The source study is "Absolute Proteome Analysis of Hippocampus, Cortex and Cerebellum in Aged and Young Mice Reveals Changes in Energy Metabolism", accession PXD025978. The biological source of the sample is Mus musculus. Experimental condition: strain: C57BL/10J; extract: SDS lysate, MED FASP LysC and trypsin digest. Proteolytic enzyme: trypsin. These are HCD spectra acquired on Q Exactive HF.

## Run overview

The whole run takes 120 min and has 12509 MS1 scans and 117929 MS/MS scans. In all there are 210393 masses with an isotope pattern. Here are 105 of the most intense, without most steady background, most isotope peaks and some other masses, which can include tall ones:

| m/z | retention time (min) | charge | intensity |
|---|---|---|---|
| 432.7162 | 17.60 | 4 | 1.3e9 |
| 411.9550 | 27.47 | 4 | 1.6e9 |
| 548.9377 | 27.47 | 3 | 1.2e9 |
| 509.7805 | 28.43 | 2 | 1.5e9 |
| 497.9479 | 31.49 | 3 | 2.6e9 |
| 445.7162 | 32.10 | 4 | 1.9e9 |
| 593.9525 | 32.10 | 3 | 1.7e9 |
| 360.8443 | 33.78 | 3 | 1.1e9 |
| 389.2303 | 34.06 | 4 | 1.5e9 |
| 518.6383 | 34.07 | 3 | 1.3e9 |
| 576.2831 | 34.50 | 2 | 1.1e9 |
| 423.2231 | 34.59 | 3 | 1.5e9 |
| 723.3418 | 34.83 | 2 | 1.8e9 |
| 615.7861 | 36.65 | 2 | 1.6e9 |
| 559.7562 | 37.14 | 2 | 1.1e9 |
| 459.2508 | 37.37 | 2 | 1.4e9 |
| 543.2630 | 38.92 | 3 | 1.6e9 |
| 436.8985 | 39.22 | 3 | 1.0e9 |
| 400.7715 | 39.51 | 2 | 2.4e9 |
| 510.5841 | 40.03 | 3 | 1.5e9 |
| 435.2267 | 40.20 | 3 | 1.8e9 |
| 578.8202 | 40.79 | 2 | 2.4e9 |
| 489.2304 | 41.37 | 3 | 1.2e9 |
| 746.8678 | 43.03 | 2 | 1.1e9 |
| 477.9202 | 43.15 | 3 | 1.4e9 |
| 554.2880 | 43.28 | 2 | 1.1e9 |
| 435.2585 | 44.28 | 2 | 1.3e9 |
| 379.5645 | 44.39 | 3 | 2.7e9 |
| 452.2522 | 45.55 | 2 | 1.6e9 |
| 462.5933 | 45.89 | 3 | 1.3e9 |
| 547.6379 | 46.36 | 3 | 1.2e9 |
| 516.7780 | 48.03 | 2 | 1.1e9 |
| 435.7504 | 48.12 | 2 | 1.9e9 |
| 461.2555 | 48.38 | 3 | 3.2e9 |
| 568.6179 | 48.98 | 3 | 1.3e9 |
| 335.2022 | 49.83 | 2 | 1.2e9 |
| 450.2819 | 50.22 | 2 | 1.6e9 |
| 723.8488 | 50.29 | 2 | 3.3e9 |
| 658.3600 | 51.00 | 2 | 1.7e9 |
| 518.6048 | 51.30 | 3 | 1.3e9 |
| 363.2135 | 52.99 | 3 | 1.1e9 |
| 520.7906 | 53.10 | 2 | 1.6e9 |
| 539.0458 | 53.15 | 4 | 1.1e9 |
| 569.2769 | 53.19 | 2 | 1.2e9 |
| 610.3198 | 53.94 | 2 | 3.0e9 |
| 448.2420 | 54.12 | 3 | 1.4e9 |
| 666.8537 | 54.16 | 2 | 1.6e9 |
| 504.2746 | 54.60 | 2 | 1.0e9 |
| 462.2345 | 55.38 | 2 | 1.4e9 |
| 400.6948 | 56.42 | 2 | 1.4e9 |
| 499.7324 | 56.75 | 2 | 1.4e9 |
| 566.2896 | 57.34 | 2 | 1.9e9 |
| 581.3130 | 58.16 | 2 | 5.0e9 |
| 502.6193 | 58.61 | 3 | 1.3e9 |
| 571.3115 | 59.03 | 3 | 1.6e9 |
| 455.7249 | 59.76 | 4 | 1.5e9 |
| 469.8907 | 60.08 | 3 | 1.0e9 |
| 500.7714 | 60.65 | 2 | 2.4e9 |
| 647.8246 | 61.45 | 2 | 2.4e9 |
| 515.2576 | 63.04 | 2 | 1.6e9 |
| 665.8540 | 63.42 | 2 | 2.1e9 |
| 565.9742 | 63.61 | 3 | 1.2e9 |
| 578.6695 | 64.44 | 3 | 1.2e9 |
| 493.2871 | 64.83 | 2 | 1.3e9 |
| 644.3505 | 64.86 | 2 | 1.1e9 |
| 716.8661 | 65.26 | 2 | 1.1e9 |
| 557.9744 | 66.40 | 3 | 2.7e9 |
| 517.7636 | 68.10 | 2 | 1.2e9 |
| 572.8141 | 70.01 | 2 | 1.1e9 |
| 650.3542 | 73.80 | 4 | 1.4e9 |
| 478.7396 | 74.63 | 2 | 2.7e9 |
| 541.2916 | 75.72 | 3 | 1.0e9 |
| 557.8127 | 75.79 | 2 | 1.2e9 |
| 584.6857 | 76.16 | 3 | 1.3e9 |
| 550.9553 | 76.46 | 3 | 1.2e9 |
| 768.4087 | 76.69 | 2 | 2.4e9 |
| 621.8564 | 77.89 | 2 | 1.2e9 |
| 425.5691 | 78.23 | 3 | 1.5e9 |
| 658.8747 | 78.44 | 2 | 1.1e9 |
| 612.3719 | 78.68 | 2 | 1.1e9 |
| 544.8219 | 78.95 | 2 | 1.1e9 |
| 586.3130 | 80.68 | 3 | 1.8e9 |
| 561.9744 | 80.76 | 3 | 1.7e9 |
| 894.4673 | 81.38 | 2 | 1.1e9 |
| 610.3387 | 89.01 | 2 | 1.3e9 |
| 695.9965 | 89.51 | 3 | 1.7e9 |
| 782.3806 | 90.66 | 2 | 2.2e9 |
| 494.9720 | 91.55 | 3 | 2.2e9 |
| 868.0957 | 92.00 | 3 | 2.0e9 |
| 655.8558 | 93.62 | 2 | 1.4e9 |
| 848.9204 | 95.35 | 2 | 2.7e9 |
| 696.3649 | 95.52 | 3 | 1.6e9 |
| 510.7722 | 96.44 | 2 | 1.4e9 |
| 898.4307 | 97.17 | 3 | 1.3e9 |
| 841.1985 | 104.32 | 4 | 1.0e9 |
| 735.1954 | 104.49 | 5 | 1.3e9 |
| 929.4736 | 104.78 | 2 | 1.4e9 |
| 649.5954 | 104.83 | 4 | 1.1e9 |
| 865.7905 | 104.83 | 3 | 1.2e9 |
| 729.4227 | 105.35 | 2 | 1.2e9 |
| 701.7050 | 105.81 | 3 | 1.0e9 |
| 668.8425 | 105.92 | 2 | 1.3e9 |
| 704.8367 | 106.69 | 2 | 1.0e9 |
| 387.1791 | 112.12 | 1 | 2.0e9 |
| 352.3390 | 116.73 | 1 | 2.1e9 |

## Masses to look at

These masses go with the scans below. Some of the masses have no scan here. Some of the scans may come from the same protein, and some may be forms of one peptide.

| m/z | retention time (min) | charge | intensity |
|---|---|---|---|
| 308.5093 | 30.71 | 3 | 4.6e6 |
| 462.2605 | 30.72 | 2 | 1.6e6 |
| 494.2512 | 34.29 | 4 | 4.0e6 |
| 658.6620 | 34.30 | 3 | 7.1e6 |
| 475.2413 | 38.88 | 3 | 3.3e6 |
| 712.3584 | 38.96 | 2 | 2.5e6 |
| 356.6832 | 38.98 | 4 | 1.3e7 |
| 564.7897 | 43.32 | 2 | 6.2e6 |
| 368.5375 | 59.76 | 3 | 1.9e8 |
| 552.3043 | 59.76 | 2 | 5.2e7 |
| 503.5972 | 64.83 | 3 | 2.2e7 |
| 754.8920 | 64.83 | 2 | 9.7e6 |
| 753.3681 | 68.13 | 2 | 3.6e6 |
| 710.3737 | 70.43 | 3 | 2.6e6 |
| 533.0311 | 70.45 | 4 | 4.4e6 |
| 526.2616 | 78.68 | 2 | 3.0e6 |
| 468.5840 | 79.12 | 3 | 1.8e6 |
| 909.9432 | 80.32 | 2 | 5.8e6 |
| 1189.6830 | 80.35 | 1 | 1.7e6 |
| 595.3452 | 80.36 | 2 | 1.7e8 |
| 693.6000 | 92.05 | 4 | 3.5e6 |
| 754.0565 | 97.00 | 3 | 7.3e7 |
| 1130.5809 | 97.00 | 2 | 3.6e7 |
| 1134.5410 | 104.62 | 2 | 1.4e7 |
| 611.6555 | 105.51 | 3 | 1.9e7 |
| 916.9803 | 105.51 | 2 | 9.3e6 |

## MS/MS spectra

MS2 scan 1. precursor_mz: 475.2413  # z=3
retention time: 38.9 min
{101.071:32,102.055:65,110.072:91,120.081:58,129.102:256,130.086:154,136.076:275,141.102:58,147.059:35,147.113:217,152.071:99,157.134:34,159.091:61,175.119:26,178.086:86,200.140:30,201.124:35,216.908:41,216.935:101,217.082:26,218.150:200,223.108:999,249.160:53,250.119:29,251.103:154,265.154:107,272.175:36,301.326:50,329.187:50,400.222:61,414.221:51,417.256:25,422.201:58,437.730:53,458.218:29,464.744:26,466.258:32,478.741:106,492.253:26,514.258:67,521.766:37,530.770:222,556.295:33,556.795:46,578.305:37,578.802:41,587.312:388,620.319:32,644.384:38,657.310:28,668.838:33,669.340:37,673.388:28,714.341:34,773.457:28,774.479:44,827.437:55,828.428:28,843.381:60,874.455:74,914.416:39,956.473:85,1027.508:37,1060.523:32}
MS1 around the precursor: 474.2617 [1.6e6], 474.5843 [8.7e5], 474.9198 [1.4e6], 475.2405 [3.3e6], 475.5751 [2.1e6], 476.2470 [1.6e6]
Candidate sequences:
#1 SYLWARYHEAK 99%
Assignments:
a2 223.108
y9++ 587.312
imm. Y 136.076
y1-H2O 129.102
y8++ 530.770
y1 147.113
y2 218.150
y1-NH3 130.086
b2 251.103
imm. H 110.072
y7 874.455
imm. E 102.055
imm. W 159.091
y7++ 437.730
y9-NH3++ 578.802
y9-H2O++ 578.305
y10++ 13C 669.340
y8-H2O++ 521.766
y2-NH3 201.124
y10++ 668.838
y8 1060.523
y2-H2O 200.140

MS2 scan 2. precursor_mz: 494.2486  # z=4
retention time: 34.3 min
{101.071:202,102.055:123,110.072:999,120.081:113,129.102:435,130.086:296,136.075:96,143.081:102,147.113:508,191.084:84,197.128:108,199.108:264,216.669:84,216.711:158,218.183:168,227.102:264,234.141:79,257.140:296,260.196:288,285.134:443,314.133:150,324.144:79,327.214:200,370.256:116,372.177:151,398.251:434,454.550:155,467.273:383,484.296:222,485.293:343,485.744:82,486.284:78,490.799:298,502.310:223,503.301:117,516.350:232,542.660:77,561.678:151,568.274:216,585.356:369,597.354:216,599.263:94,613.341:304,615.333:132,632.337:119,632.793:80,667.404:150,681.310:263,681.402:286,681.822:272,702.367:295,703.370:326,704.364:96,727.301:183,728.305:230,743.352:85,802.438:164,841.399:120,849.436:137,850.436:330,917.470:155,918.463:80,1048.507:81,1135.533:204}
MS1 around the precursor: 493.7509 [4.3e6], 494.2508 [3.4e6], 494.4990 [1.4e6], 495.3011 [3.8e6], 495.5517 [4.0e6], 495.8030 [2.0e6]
Candidate sequences:
#1 RAVASQPESMDAVERAEK 99%
Assignments:
y1 147.113
y1-H2O 129.102
b4 398.251
b5-H2O 467.273
b6 613.341
y1-NH3 130.086
y10++ 568.274
y10 1135.533
imm. Q 101.071
b3 327.214
y7 802.438
y8 917.470
y12+++ 454.550
int(PES) 314.133
imm. E 102.055
b16-NH3++ 841.399
y5 632.337
a4 370.256
y9 1048.507
y11++ 632.793
b5-H2O++ 234.141

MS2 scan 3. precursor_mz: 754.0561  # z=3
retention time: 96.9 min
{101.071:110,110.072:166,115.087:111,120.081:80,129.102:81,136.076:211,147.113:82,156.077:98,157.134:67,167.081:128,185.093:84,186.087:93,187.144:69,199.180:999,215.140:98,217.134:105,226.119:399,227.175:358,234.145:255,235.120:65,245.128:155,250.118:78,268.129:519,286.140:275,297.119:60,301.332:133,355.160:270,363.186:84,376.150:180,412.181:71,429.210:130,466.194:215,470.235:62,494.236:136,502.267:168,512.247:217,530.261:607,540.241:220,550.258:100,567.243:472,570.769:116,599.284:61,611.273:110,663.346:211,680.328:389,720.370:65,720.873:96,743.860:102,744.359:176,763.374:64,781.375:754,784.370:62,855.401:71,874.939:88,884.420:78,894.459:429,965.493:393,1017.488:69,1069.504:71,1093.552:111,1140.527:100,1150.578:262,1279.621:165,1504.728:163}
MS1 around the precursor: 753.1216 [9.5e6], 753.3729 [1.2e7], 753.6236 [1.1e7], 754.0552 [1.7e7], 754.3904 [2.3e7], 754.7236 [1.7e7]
Candidate sequences:
#1 IIPSTPFPQEGQALTLTCESK 99%
Assignments:
a2 199.180
y7 781.375
int(PSTPF) 530.261
int(PST-H2O) 268.129
y5 567.243
y8 894.459
int(PQ) 226.119
y9 965.493
y6 680.328
b2 227.175
int(PST) 286.140
int(PQE) 355.160
y11 1150.578
y2 234.145
int(PQEGQ) 540.241
y4 466.194
y14-NH3++ 744.359
y12 1279.621
y14 1504.728
int(PF) 245.128
int(PS-H2O) 167.081
y10 1093.552
imm. Q 101.071
int(PF-CO) 217.134
y14-H2O++ 743.860
int(LT) 215.140
int(GQ) 186.087
y16++ 874.939
int(PS) 185.093
y3 363.186
y1 147.113
y1-H2O 129.102
imm. F 120.081
int(PQEG) 412.181
y19++ 1017.488
int(LT-CO) 187.144
y7-H2O 763.374
int(PFPQE) 599.284

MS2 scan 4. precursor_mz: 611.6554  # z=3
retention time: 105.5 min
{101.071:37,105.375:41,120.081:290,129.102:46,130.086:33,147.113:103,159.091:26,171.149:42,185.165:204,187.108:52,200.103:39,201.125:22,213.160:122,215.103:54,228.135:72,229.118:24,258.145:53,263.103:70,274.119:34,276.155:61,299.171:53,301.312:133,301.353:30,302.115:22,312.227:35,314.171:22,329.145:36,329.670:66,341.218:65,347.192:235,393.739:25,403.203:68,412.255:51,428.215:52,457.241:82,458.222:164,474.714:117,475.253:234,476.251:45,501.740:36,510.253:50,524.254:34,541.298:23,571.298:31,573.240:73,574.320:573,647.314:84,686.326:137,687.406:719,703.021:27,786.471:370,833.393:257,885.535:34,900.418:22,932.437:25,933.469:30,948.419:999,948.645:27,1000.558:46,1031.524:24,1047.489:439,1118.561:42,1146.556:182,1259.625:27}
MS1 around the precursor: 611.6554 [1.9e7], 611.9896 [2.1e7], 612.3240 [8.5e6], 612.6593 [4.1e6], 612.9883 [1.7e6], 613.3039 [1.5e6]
Candidate sequences:
#1 DWRDLFDVVIVQAEK 99%
Assignments:
b7 948.419
y6 687.406
y5 574.320
b8 1047.489
y7 786.471
imm. F 120.081
b6 833.393
y3 347.192
y4 475.253
int(VI-CO) 185.165
b9 1146.556
b5 686.326
int(VI) 213.160
b7++ 474.714
y1 147.113
y4-H2O 457.241
b4 573.240
int(VQ) 228.135
int(FD) 263.103
int(IVQ) 341.218
y2 276.155
int(DV) 215.103
int(VQA) 299.171
y2-H2O 258.145
int(DV-CO) 187.108
int(VQAE) 428.215
int(IVQA) 412.255
y1-H2O 129.102
y9 1000.558
a9 1118.561
int(QA) 200.103
imm. Q 101.071
int(QAE) 329.145
int(VVI) 312.227
a2 274.119
y8 885.535
y1-NH3 130.086
int(WRDL) 571.298
imm. W 159.091
y7++ 393.739
int(DL) 229.118
b2 302.115
int(DVV) 314.171
int(DL-CO) 201.125

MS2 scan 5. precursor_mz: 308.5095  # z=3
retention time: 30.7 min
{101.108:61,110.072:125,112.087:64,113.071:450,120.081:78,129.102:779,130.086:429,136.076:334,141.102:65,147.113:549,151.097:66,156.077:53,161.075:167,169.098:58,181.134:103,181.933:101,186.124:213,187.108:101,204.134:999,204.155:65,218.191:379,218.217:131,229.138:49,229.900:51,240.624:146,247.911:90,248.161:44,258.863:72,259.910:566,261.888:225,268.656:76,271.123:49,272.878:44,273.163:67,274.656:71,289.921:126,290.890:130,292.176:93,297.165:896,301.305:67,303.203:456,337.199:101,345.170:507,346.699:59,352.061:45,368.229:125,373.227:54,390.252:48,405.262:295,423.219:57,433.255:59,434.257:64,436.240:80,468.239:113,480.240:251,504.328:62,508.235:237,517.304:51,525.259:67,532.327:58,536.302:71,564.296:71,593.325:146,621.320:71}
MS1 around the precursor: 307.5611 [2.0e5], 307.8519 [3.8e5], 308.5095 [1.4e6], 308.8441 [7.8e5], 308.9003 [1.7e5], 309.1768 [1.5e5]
Candidate sequences:
#1 GMRYIVGK 99%
Assignments:
y2 204.134
y1-H2O 129.102
y1 147.113
b3 345.170
y3 303.203
y1-NH3 130.086
imm. Y 136.076
a4 480.240
b4 508.235
y2-H2O 186.124
a2 161.075
a5 593.325
y6++ 368.229
y2-NH3 187.108
b5 621.320
int(MRYI) 564.296
imm. R-NH3 112.087
imm. K 101.108
int(RYI) 433.255
int(RYIV) 532.327

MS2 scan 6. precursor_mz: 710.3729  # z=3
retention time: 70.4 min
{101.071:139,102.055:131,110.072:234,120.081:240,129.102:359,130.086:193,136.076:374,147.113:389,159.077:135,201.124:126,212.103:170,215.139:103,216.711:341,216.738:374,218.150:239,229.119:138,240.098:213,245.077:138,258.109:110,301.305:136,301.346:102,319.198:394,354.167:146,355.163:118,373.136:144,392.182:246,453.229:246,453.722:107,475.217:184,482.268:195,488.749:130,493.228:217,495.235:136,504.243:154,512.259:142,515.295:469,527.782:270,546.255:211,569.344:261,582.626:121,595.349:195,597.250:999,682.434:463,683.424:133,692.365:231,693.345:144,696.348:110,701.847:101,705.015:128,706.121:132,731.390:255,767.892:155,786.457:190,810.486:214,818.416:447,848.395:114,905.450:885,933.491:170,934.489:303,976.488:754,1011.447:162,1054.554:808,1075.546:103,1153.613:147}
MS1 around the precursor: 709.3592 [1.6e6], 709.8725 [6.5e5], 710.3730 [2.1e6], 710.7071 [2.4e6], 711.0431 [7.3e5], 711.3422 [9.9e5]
Candidate sequences:
#1 ERLGLIQEDVASSCIPRDK 99%
Assignments:
y8 905.450
b9 1054.554
y9 976.488
y4 515.295
b6 682.434
y7 818.416
y1 147.113
y1-H2O 129.102
b17++ 934.489
b9++ 527.782
b5 569.344
y6 731.390
y8++ 453.229
b7 810.486
int(QE-H2O) 240.098
y1-NH3 130.086
b10 1153.613
int(QED) 373.136
imm. Q 101.071
int(ED) 245.077
int(AS) 159.077
a1 102.055
y9++ 488.749
int(QE) 258.109
y10 1075.546

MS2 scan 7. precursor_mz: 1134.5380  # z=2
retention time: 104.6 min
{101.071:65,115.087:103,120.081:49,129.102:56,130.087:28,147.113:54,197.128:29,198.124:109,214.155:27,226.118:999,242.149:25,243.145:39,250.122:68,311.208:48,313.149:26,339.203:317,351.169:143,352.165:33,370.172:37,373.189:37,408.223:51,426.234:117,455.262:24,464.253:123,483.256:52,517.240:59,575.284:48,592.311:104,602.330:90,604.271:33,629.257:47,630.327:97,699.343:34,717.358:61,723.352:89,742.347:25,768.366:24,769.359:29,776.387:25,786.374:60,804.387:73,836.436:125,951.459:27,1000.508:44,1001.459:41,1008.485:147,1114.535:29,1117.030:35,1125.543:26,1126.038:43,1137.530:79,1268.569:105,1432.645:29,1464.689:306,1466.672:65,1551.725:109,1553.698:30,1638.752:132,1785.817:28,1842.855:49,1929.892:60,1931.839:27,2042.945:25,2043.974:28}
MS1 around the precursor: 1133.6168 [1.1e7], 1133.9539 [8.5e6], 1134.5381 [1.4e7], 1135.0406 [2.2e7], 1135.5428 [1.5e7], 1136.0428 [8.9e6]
Candidate sequences:
#1 PQISGFSSPVMEGDLMQLTCK 99%
Assignments:
b2 226.118
b3 339.203
y13 1464.689
y9 1008.485
y3 351.169
y15 1638.752
y7 836.436
y4 464.253
b4 426.234
a2 198.124
y14 1551.725
y11 1268.569
y5 592.311
b6 630.327
a6 602.330
y6 723.352
y10 1137.530
b8 804.387
y2 250.122
imm. Q 101.071
b7 717.358
b8-H2O 786.374
y1-H2O 129.102
y1 147.113
b5 483.256
b4-H2O 408.223
imm. F 120.081
y17 1842.855
a3 311.208
y5-NH3 575.284
int(PVMEGD) 629.257
b10 1000.508
p-H2O++ 13C 1126.038
int(LMQ) 373.189
b7-H2O 699.343
int(PV) 197.128
b14 1432.645
y16 1785.817
y1-NH3 130.087
int(QI-CO) 214.155
y8 951.459
p-H2O++ 1125.543
int(QI) 242.149
y19 2042.945
a5 455.262

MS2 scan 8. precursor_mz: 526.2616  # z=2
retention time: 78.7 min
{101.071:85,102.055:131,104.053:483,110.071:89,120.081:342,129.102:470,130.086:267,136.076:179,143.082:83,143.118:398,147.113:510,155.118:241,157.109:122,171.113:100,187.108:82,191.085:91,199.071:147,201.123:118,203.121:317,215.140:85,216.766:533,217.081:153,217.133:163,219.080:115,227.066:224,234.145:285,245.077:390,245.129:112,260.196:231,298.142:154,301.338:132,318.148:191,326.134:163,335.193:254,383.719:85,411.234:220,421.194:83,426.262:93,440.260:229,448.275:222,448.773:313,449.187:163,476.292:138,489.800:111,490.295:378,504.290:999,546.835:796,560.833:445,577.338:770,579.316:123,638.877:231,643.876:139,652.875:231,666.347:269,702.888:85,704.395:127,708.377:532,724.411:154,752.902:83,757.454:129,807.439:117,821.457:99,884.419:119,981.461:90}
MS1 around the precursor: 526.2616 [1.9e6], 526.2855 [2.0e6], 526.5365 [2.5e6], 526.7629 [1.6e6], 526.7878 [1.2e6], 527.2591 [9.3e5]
Candidate sequences:
#1 EDVMTCLIK 99%
Assignments:
y5 577.338
y6 708.377
y1 147.113
imm. M 104.053
y1-H2O 129.102
b2 245.077
y1-NH3 130.086
y2 260.196
b2-H2O 227.066
int(TCL) 318.148
int(MTCL) 449.187
b3-H2O 326.134
a2 217.081
y4 476.292
a1 102.055
y7 807.439
Looks chimeric with: RPLGGRELQLPSMSMLTSK (4+, m/z 526.03): y2 234.145, y3 335.193, y4 448.275, y5 579.316, y6 666.347, y8 884.419

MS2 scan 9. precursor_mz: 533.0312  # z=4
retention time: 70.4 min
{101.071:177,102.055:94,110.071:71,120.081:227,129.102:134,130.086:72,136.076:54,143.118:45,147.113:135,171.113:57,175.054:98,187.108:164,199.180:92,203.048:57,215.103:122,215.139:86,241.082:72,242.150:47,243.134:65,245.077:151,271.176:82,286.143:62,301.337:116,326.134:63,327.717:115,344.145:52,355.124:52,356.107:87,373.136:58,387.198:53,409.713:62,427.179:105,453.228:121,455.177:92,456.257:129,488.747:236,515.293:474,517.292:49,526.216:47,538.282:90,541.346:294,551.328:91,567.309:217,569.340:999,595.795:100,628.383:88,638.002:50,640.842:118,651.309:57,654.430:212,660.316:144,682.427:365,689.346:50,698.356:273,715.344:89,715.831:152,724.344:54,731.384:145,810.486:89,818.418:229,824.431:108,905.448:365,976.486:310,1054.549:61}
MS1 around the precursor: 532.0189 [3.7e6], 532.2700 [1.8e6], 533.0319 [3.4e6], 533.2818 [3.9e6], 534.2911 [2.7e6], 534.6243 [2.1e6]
The same neutral mass as scan 6, in a different charge state and at about the same time. Recurring here: scan 6's y1, y4, y6, y7, y8, y8++, y9 and y9++.
Candidate sequences:
#1 ERLGLIQEDVASSCIPRDK 99%
Assignments:
b5 569.340
y4 515.293
b6 682.427
y8 905.448
y9 976.486
a5 541.346
y9++ 488.747
y7 818.418
a6 654.430
imm. Q 101.071
int(DV-CO) 187.108
y13-NH3++ 715.831
int(ED) 245.077
y6 731.384
y12++ 660.316
y1 147.113
y1-H2O 129.102
b4 456.257
int(DV) 215.103
y8++ 453.228
y11++ 595.795
a1 102.055
b5-H2O 551.328
y10++ 538.282
b7 810.486
y13-H2O++ 715.344
y5 628.383
y1-NH3 130.086
int(EDV-H2O) 326.134
y7++ 409.713
b9 1054.549
int(QED) 373.136
int(LG) 171.113
y12-H2O++ 651.309
y13++ 724.344
int(EDV) 344.145
int(QED-H2O) 355.124
int(IQ) 242.150
int(LG-CO) 143.118

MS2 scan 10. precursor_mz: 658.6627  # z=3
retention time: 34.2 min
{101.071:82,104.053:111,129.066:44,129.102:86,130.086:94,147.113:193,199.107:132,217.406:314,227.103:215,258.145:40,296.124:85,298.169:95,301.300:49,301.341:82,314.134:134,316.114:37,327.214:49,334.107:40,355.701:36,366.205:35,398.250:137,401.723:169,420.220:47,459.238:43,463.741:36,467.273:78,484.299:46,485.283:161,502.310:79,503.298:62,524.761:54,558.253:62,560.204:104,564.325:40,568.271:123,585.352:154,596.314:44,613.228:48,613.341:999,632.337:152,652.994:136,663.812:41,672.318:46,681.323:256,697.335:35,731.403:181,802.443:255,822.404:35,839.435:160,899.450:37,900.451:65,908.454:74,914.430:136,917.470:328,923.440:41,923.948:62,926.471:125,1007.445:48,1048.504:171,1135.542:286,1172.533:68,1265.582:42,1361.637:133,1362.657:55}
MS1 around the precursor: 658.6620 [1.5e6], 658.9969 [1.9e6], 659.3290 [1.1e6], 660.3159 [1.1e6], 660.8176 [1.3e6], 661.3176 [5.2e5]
The same neutral mass as scan 2, in a different charge state and at about the same time. Recurring here: scan 2's b6, y1, y5, y7, y8, y9, y10 and y10++.
Candidate sequences:
#1 RAVASQPESMDAVERAEK 99%
Assignments:
b6 613.341
y8 917.470
y10 1135.542
y12++ 681.323
y7 802.443
int(PE) 227.103
y1 147.113
y6 731.403
y9 1048.504
y7++ 401.723
b5 485.283
b8 839.435
y5 632.337
b4 398.250
p-NH3+++ 652.994
b17++ 914.430
int(PES) 314.134
y12 1361.637
int(PE-CO) 199.107
b9 926.471
y10++ 568.271
imm. M 104.053
int(PESMD) 560.204
b6-H2O++ 298.169
y1-NH3 130.086
y1-H2O 129.102
int(PES-H2O) 296.124
imm. Q 101.071
b5-H2O 467.273
b9-H2O 908.454
b11 1172.533
y8-NH3 900.451
y4 503.298
y9++ 524.761
b3 327.214
b8++ 420.220
y12-H2O++ 672.318
b6-NH3 596.314
y8++ 459.238
y2-H2O 258.145
int(SMD) 334.107
y8-H2O 899.450
b9++ 463.741
b7++ 355.701
y6++ 366.205
b8-NH3 822.404

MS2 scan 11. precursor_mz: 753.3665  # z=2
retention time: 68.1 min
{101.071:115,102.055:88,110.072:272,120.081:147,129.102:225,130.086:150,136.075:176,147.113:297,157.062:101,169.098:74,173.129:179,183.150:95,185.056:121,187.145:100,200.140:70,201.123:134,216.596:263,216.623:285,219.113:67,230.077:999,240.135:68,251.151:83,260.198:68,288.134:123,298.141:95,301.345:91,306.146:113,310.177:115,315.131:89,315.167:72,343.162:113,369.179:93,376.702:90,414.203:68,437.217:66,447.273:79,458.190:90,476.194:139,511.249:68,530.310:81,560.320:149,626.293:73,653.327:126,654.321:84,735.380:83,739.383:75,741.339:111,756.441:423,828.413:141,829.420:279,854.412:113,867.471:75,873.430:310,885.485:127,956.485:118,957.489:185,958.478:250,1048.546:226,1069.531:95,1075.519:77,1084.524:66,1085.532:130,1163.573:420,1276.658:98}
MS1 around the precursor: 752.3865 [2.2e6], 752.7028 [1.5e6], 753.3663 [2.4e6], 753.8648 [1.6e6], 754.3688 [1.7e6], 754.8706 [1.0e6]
Candidate sequences:
#1 N[Deamidated]NIDYEPVHLYK 55%
#2 NN[Deamidated]IDYEPVHLYK 45%
Localization is not certain.
Assignments (best match):
b2 230.077
y6 756.441
y9 1163.573
y1 147.113
imm. H 110.072
y8 1048.546
y1-H2O 129.102
imm. Y 136.075
y1-NH3 130.086
y4 560.320
y7 885.485
y2 310.177
b3 343.162
y10 1276.658
b4 458.190
imm. E 102.055
int(PVHL) 447.273
y7-H2O 867.471
a3 315.167

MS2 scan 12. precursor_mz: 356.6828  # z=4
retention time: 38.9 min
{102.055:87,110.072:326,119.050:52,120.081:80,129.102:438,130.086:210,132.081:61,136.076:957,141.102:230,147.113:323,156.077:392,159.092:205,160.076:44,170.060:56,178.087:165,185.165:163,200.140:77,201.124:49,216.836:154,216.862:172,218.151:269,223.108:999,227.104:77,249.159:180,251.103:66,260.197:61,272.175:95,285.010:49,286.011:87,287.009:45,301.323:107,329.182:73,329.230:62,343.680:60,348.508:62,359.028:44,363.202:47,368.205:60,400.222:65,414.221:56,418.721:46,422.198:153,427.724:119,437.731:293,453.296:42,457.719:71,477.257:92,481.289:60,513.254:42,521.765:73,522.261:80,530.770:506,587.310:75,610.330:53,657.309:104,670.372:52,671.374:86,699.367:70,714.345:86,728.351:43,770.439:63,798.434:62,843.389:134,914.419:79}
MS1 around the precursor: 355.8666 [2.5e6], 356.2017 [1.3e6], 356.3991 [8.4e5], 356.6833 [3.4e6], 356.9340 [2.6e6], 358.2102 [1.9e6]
The same neutral mass as scan 1, in a different charge state and at about the same time. Recurring here: that scan's b2, y1, y2, y7++, y8++ and y9++.
Candidate sequences:
#1 SYLWARYHEAK 99%
Assignments:
a2 223.108
imm. Y 136.076
y8++ 530.770
y1-H2O 129.102
imm. H 110.072
y1 147.113
y7++ 437.731
y2 218.151
y1-NH3 130.086
imm. W 159.092
imm. E 102.055
y8-NH3++ 522.261
y2-H2O 200.140
y9++ 587.310
y8-H2O++ 521.765
y3-H2O 329.182
b2 251.103
y2-NH3 201.124

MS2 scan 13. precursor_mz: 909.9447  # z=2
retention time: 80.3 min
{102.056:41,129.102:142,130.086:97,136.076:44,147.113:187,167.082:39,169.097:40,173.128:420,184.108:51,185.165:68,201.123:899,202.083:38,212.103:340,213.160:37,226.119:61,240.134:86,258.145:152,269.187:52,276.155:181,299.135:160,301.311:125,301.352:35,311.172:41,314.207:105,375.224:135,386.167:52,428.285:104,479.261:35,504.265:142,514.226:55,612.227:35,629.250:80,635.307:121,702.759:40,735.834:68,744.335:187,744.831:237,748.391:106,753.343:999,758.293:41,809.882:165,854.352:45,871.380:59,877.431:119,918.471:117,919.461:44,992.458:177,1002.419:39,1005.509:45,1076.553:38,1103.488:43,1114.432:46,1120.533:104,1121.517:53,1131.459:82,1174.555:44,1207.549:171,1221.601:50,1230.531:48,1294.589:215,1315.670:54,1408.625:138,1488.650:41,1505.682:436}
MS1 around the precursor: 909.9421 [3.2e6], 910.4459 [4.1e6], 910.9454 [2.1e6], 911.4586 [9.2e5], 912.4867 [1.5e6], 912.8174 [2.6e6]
Candidate sequences:
#1 SLLPNSSQDELMEVEK 99%
Assignments:
y13++ 753.343
b2 201.123
y13 1505.682
a2 173.128
int(PN) 212.103
y13-NH3++ 744.831
y11 1294.589
y1 147.113
y13-H2O++ 744.335
y2 276.155
y8 992.458
y10 1207.549
y14++ 809.882
int(PNS) 299.135
y2-H2O 258.145
y4 504.265
y1-H2O 129.102
y12 1408.625
y3 375.224
y5 635.307
y7 877.431
y6 748.391
b3 314.207
y1-NH3 130.086
int(PNSSQD) 629.250
int(PNSSQ) 514.226
int(PNSS) 386.167
int(PN-CO) 184.108
y9-NH3 1103.488
y13-NH3 1488.650
imm. E 102.056
int(NS) 202.083

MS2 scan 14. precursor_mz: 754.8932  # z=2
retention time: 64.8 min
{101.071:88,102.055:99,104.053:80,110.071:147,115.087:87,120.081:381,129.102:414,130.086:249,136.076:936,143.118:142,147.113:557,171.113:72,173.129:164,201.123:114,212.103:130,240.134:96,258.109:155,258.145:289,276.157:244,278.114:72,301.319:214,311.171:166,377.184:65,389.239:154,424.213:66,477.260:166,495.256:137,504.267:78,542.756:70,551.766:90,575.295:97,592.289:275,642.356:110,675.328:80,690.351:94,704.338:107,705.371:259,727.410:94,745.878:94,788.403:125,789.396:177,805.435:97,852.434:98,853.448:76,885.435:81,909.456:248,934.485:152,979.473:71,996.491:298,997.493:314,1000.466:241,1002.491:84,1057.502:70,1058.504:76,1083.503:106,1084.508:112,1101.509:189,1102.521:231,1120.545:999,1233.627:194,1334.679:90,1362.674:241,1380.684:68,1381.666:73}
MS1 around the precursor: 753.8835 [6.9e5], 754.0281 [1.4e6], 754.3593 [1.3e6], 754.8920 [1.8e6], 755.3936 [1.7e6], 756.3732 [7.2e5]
Candidate sequences:
#1 GIMYRAIEADIEK 99%
Assignments:
b10 1120.545
imm. Y 136.076
y1 147.113
y1-H2O 129.102
y2-H2O 258.145
y1-NH3 130.086
y2 276.157
b12 1362.674
b10-H2O 1102.521
b11 1233.627
y3 389.239
b8 934.485
a2 143.118
b7-NH3 788.403
y6 704.338
imm. E 102.055
y5 575.295
b7 805.435
p-H2O++ 745.878
a12 1334.679
b10-H2O++ 551.766
imm. M 104.053
b6-NH3 675.328
y4 504.267
b2 171.113

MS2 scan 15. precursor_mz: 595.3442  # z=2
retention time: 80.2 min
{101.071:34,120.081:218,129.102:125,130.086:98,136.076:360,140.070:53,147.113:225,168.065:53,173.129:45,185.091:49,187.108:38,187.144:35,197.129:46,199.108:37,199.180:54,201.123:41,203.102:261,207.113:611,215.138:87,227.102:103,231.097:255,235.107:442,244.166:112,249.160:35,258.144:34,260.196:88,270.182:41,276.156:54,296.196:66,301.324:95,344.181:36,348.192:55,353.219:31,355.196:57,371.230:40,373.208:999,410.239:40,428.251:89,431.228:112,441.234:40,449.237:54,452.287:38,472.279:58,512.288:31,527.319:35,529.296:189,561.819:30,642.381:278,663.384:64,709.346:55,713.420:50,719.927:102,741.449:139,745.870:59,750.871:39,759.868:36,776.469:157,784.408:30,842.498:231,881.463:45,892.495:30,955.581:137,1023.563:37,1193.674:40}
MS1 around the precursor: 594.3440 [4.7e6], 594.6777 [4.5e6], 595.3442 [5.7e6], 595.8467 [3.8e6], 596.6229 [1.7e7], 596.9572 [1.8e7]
Candidate sequences:
#1 AYLTVLGVPEK 99%
Assignments:
y3 373.208
a2 207.113
b2 235.107
imm. Y 136.076
y6 642.381
y8 842.498
y1 147.113
y5 529.296
y7 741.449
y9 955.581
y1-H2O 129.102
b4-H2O 431.228
int(PE) 227.102
y1-NH3 130.086
int(LT) 215.138
y4 472.279
y3-H2O 355.196
b3 348.192
y2 276.156
b4 449.237
int(VP) 197.129
int(TV-CO) 173.129
int(VLG) 270.182
int(TV) 201.123
y7++ 371.230
int(PE-CO) 199.108
int(LT-CO) 187.144
y2-H2O 258.144

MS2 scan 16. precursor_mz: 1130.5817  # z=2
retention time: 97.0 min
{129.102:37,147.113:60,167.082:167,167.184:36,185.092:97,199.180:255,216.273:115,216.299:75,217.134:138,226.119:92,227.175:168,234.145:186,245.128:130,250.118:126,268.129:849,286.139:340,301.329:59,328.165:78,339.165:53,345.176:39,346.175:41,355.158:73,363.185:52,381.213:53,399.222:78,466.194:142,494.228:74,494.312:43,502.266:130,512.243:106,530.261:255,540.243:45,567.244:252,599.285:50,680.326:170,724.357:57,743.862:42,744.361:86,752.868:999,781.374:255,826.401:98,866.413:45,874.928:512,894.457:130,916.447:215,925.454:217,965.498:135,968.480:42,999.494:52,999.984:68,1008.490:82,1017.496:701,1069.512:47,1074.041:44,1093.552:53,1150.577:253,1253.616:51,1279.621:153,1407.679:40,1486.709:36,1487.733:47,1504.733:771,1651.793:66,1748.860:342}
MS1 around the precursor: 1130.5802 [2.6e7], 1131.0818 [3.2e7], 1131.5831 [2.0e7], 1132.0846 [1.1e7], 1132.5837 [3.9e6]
Same neutral mass as scan 3, at another charge and at about the same time. The peaks in common include that scan's y8, y9, y10, y11, y12, y14, y16++ and y19++.
Candidate sequences:
#1 IIPSTPFPQEGQALTLTCESK 99%
Assignments:
y14++ 752.868
int(PST-H2O) 268.129
y14 1504.733
y19++ 1017.496
y16++ 874.928
y16 1748.860
int(PST) 286.139
int(PSTPF) 530.261
a2 199.180
y7 781.374
y11 1150.577
y5 567.244
y17++ 925.454
y17-H2O++ 916.447
y2 234.145
y6 680.326
b2 227.175
int(PS-H2O) 167.082
y12 1279.621
y4 466.194
int(PF-CO) 217.134
y9 965.498
y8 894.457
int(PF) 245.128
y15++ 826.401
int(PS) 185.092
int(PQ) 226.119
y14-NH3++ 744.361
y19-H2O++ 1008.490
int(TPF-H2O) 328.165
int(IPST) 399.222
int(PQE) 355.158
y15 1651.793
y1 147.113
y10 1093.552
y3 363.185
int(PFPQE) 599.285
y16-NH3++ 866.413
int(PQEGQ) 540.243
y20++ 1074.041
y14-H2O++ 743.862
int(TPF) 346.175
y13 1407.679
y3-H2O 345.176
y1-H2O 129.102
y14-H2O 1486.709

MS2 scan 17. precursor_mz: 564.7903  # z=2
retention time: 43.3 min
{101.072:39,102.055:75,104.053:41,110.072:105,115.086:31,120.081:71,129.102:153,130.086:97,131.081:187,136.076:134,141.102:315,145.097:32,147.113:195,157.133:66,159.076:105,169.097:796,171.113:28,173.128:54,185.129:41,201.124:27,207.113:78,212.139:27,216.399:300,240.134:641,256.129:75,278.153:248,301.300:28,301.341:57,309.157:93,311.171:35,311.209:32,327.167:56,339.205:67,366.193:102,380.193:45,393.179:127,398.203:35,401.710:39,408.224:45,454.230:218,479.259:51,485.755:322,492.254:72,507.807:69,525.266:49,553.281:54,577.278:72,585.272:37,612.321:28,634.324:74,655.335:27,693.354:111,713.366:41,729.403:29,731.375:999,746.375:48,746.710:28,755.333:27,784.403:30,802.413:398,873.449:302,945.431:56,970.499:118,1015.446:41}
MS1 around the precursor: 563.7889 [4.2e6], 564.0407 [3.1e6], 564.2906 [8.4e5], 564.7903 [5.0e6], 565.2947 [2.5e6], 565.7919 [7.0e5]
Candidate sequences:
#1 SAPAAPAAVDMK 99%
Assignments:
y7 731.375
int(AP) 169.097
int(APA) 240.134
y8 802.413
y10++ 485.755
int(AP-CO) 141.102
y9 873.449
y2 278.153
int(PAAVD) 454.230
y1 147.113
a2 131.081
y1-H2O 129.102
y3 393.179
y10 970.499
b2 159.076
y7++ 366.193
y1-NH3 130.086
b4-H2O 309.157
b3 256.129
y6 634.324
y4 492.254
int(PAAV) 339.205
b4 327.167
int(PAAPAA) 479.259
int(PAAPA) 408.224
b5-H2O 380.193
y7-H2O 713.366
imm. M 104.053
y8++ 401.710
int(PAAVDM) 585.272
b5 398.203
int(APAA) 311.171
y8-H2O 784.403
int(AV) 171.113

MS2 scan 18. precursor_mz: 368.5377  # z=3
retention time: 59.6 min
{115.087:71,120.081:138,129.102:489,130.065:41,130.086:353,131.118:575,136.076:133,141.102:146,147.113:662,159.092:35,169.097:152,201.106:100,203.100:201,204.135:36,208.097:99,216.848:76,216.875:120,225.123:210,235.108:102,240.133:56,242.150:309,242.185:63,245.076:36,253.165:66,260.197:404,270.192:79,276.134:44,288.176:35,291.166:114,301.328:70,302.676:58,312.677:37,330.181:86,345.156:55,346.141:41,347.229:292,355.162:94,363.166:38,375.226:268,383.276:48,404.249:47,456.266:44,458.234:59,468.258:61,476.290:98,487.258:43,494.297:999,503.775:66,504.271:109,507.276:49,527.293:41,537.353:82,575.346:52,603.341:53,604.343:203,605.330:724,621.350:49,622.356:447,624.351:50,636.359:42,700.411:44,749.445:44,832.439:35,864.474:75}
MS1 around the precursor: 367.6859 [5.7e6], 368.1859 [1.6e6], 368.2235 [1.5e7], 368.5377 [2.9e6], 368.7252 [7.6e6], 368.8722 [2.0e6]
Candidate sequences:
#1 PAADIRWFK 99%
Assignments:
y1 147.113
y1-H2O 129.102
y1-NH3 130.086
y5++ 375.226
b2 169.097
a2 141.102
imm. F 120.081
b4 355.162
y6 864.474
y8++ 503.775
y7++ 468.258
b3 240.133
int(IRWF) 603.341
b6 624.351
y5 749.445
y4 636.359
b6++ 312.677
imm. W 159.092

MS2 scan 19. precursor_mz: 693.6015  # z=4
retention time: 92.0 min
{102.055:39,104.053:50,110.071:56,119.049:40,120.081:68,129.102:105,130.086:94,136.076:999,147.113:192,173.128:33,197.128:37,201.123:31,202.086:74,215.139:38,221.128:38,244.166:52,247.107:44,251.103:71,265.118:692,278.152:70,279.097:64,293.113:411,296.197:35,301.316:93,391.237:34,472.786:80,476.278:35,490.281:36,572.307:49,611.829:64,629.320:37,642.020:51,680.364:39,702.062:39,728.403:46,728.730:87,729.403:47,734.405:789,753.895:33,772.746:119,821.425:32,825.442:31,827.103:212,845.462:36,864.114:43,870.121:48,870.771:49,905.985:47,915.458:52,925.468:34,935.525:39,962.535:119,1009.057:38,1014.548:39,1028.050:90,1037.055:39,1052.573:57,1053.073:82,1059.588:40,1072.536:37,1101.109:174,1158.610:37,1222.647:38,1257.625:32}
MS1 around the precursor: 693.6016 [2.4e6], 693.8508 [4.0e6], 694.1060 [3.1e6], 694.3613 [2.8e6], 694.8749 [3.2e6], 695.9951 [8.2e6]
Candidate sequences:
#1 YEYDPSFAIRGLHYDVQRAVLMK 99%
Assignments:
imm. Y 136.076
y19+++ 734.405
a2 265.118
b2 293.113
y21+++ 827.103
y1 147.113
y19++ 1101.109
y20+++ 772.746
y1-H2O 129.102
y1-NH3 130.086
y18++ 13C 1053.073
y8++ 472.786
int(YD-CO) 251.103
y2 278.152
imm. F 120.081
int(YD) 279.097
y10++ 611.829
y18++ 1052.573
imm. H 110.071
imm. M 104.053
y22+++ 870.121
y12-NH3++ 728.403
y9 1059.588
imm. E 102.055
y18+++ 702.062
y11++ 680.364
y16++ 935.525
y10 1222.647
y17++ 1009.057
y20++ 1158.610
y3 391.237

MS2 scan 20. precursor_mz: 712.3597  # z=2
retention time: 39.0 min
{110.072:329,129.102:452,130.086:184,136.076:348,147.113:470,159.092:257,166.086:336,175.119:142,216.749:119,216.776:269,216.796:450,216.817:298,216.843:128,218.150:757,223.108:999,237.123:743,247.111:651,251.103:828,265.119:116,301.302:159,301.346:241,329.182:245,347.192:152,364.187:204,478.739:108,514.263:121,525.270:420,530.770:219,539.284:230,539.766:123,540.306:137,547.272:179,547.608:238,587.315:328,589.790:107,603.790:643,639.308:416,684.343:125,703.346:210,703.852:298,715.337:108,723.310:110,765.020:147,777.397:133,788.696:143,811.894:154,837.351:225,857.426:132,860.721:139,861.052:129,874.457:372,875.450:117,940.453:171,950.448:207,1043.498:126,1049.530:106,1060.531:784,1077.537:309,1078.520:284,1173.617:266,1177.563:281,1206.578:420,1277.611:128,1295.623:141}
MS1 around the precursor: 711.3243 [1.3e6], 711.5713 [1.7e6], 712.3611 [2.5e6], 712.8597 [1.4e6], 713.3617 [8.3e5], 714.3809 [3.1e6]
The same neutral mass as scan 12, at another charge and at about the same time. Recurring here: that scan's b2, y1, y2, y8++ and y9++.
Candidate sequences:
#1 SYLWARYHEAK 99%
Assignments:
a2 223.108
b2 251.103
y8 1060.531
y2 218.150
b9++ 603.790
y1 147.113
y1-H2O 129.102
b9 1206.578
b10++ 639.308
y7 874.457
imm. Y 136.076
imm. H 110.072
y9++ 587.315
b8 1077.537
p-NH3++ 703.852
y9 1173.617
imm. W 159.092
y3-H2O 329.182
y8++ 530.770
p-H2O++ 703.346
b3 364.187
y1-NH3 130.086
y3 347.192
b6 777.397
y7-NH3 857.426
b10 1277.611
y8-NH3 1043.498
a8 1049.530

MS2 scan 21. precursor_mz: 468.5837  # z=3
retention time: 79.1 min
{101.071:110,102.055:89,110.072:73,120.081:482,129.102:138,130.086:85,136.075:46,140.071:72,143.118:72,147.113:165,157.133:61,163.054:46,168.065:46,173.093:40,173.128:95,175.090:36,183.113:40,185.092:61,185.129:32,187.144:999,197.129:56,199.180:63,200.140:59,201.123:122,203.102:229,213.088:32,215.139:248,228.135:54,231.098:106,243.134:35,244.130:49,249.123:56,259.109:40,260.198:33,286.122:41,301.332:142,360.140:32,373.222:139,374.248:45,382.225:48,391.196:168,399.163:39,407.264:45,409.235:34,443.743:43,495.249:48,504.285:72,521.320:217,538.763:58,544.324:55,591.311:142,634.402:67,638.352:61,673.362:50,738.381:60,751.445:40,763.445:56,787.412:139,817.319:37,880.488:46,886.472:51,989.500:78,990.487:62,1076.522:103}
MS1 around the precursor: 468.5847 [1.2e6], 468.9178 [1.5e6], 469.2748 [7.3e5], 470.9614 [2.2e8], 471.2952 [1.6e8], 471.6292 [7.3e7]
Candidate sequences:
#1 TLLSCVNEHFLK 99%
Assignments:
a2 187.144
imm. F 120.081
b2 215.139
y1 147.113
y6 787.412
y1-H2O 129.102
int(LS) 201.123
y9 1076.522
int(LS-CO) 173.128
imm. E 102.055
y1-NH3 130.086
y8 989.500
imm. H 110.072
y9++ 538.763
b2-H2O 197.129
y4 544.324
y7 886.472
y5 673.362
y8++ 495.249
y3 407.264
y7++ 443.743
int(LS-H2O) 183.113
y2 260.198

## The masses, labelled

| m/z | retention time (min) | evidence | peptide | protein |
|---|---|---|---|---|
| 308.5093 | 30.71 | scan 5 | GMRYIVGK | Nt5dc3 |
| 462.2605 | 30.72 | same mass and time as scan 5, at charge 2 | GMRYIVGK | Nt5dc3 |
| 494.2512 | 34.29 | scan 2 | RAVASQPESMDAVERAEK | Pank4 |
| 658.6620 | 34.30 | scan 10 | RAVASQPESMDAVERAEK | Pank4 |
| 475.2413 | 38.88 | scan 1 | SYLWARYHEAK | Nt5dc3 |
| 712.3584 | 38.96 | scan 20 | SYLWARYHEAK | Nt5dc3 |
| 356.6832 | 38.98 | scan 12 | SYLWARYHEAK | Nt5dc3 |
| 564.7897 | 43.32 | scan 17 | SAPAAPAAVDMK | Nt5dc3 |
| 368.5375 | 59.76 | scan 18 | PAADIRWFK | Cadm2 |
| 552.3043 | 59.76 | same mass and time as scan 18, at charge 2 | PAADIRWFK | Cadm2 |
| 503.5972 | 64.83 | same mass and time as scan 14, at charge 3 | GIMYRAIEADIEK | Nt5dc3 |
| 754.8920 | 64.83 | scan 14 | GIMYRAIEADIEK | Nt5dc3 |
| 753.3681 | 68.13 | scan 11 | N[Deamidated]NIDYEPVHLYK (site uncertain) | Nt5dc3 |
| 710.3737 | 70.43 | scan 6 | ERLGLIQEDVASSCIPRDK | Srrm2 |
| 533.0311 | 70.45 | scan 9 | ERLGLIQEDVASSCIPRDK | Srrm2 |
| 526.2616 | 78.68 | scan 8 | EDVMTCLIK | Pank4 |
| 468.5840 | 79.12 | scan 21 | TLLSCVNEHFLK | Nt5dc3 |
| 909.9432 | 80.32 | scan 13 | SLLPNSSQDELMEVEK | Srrm2 |
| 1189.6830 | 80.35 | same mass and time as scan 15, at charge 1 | AYLTVLGVPEK | Cadm2 |
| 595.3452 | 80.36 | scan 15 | AYLTVLGVPEK | Cadm2 |
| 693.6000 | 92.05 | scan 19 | YEYDPSFAIRGLHYDVQRAVLMK | Nt5dc3 |
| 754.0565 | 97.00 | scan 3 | IIPSTPFPQEGQALTLTCESK | Cadm2 |
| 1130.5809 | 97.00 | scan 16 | IIPSTPFPQEGQALTLTCESK | Cadm2 |
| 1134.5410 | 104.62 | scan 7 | PQISGFSSPVMEGDLMQLTCK | Cadm2 |
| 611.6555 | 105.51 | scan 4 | DWRDLFDVVIVQAEK | Nt5dc3 |
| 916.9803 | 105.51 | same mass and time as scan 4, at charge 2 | DWRDLFDVVIVQAEK | Nt5dc3 |

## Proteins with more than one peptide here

- Scans 1, 4, 5, 11, 12, 14, 17, 19, 20 and 21: 8 peptides of 5'-nucleotidase domain-containing protein 3 (Nt5dc3, Q3UHB1). These scans cover residues 41-63, 137-159, 223-246, 259-271 and 307-329 of its 546 residues.
- Scans 2, 8 and 10: 2 peptides of 4'-phosphopantetheine phosphatase (Pank4, Q80YV4). These scans cover residues 145-153 and 462-479 of its 820 residues.
- Scans 3, 7, 15, 16 and 18: 4 peptides of Cell adhesion molecule 2 (Cadm2, Q8BLQ9). These scans cover residues 116-147, 153-161 and 231-251 of its 435 residues.
- Scans 6, 9 and 13: 2 peptides of Serine/arginine repetitive matrix protein 2 (Srrm2, Q8BTI8). These scans cover residues 1131-1149 and 1188-1203 of its 2703 residues.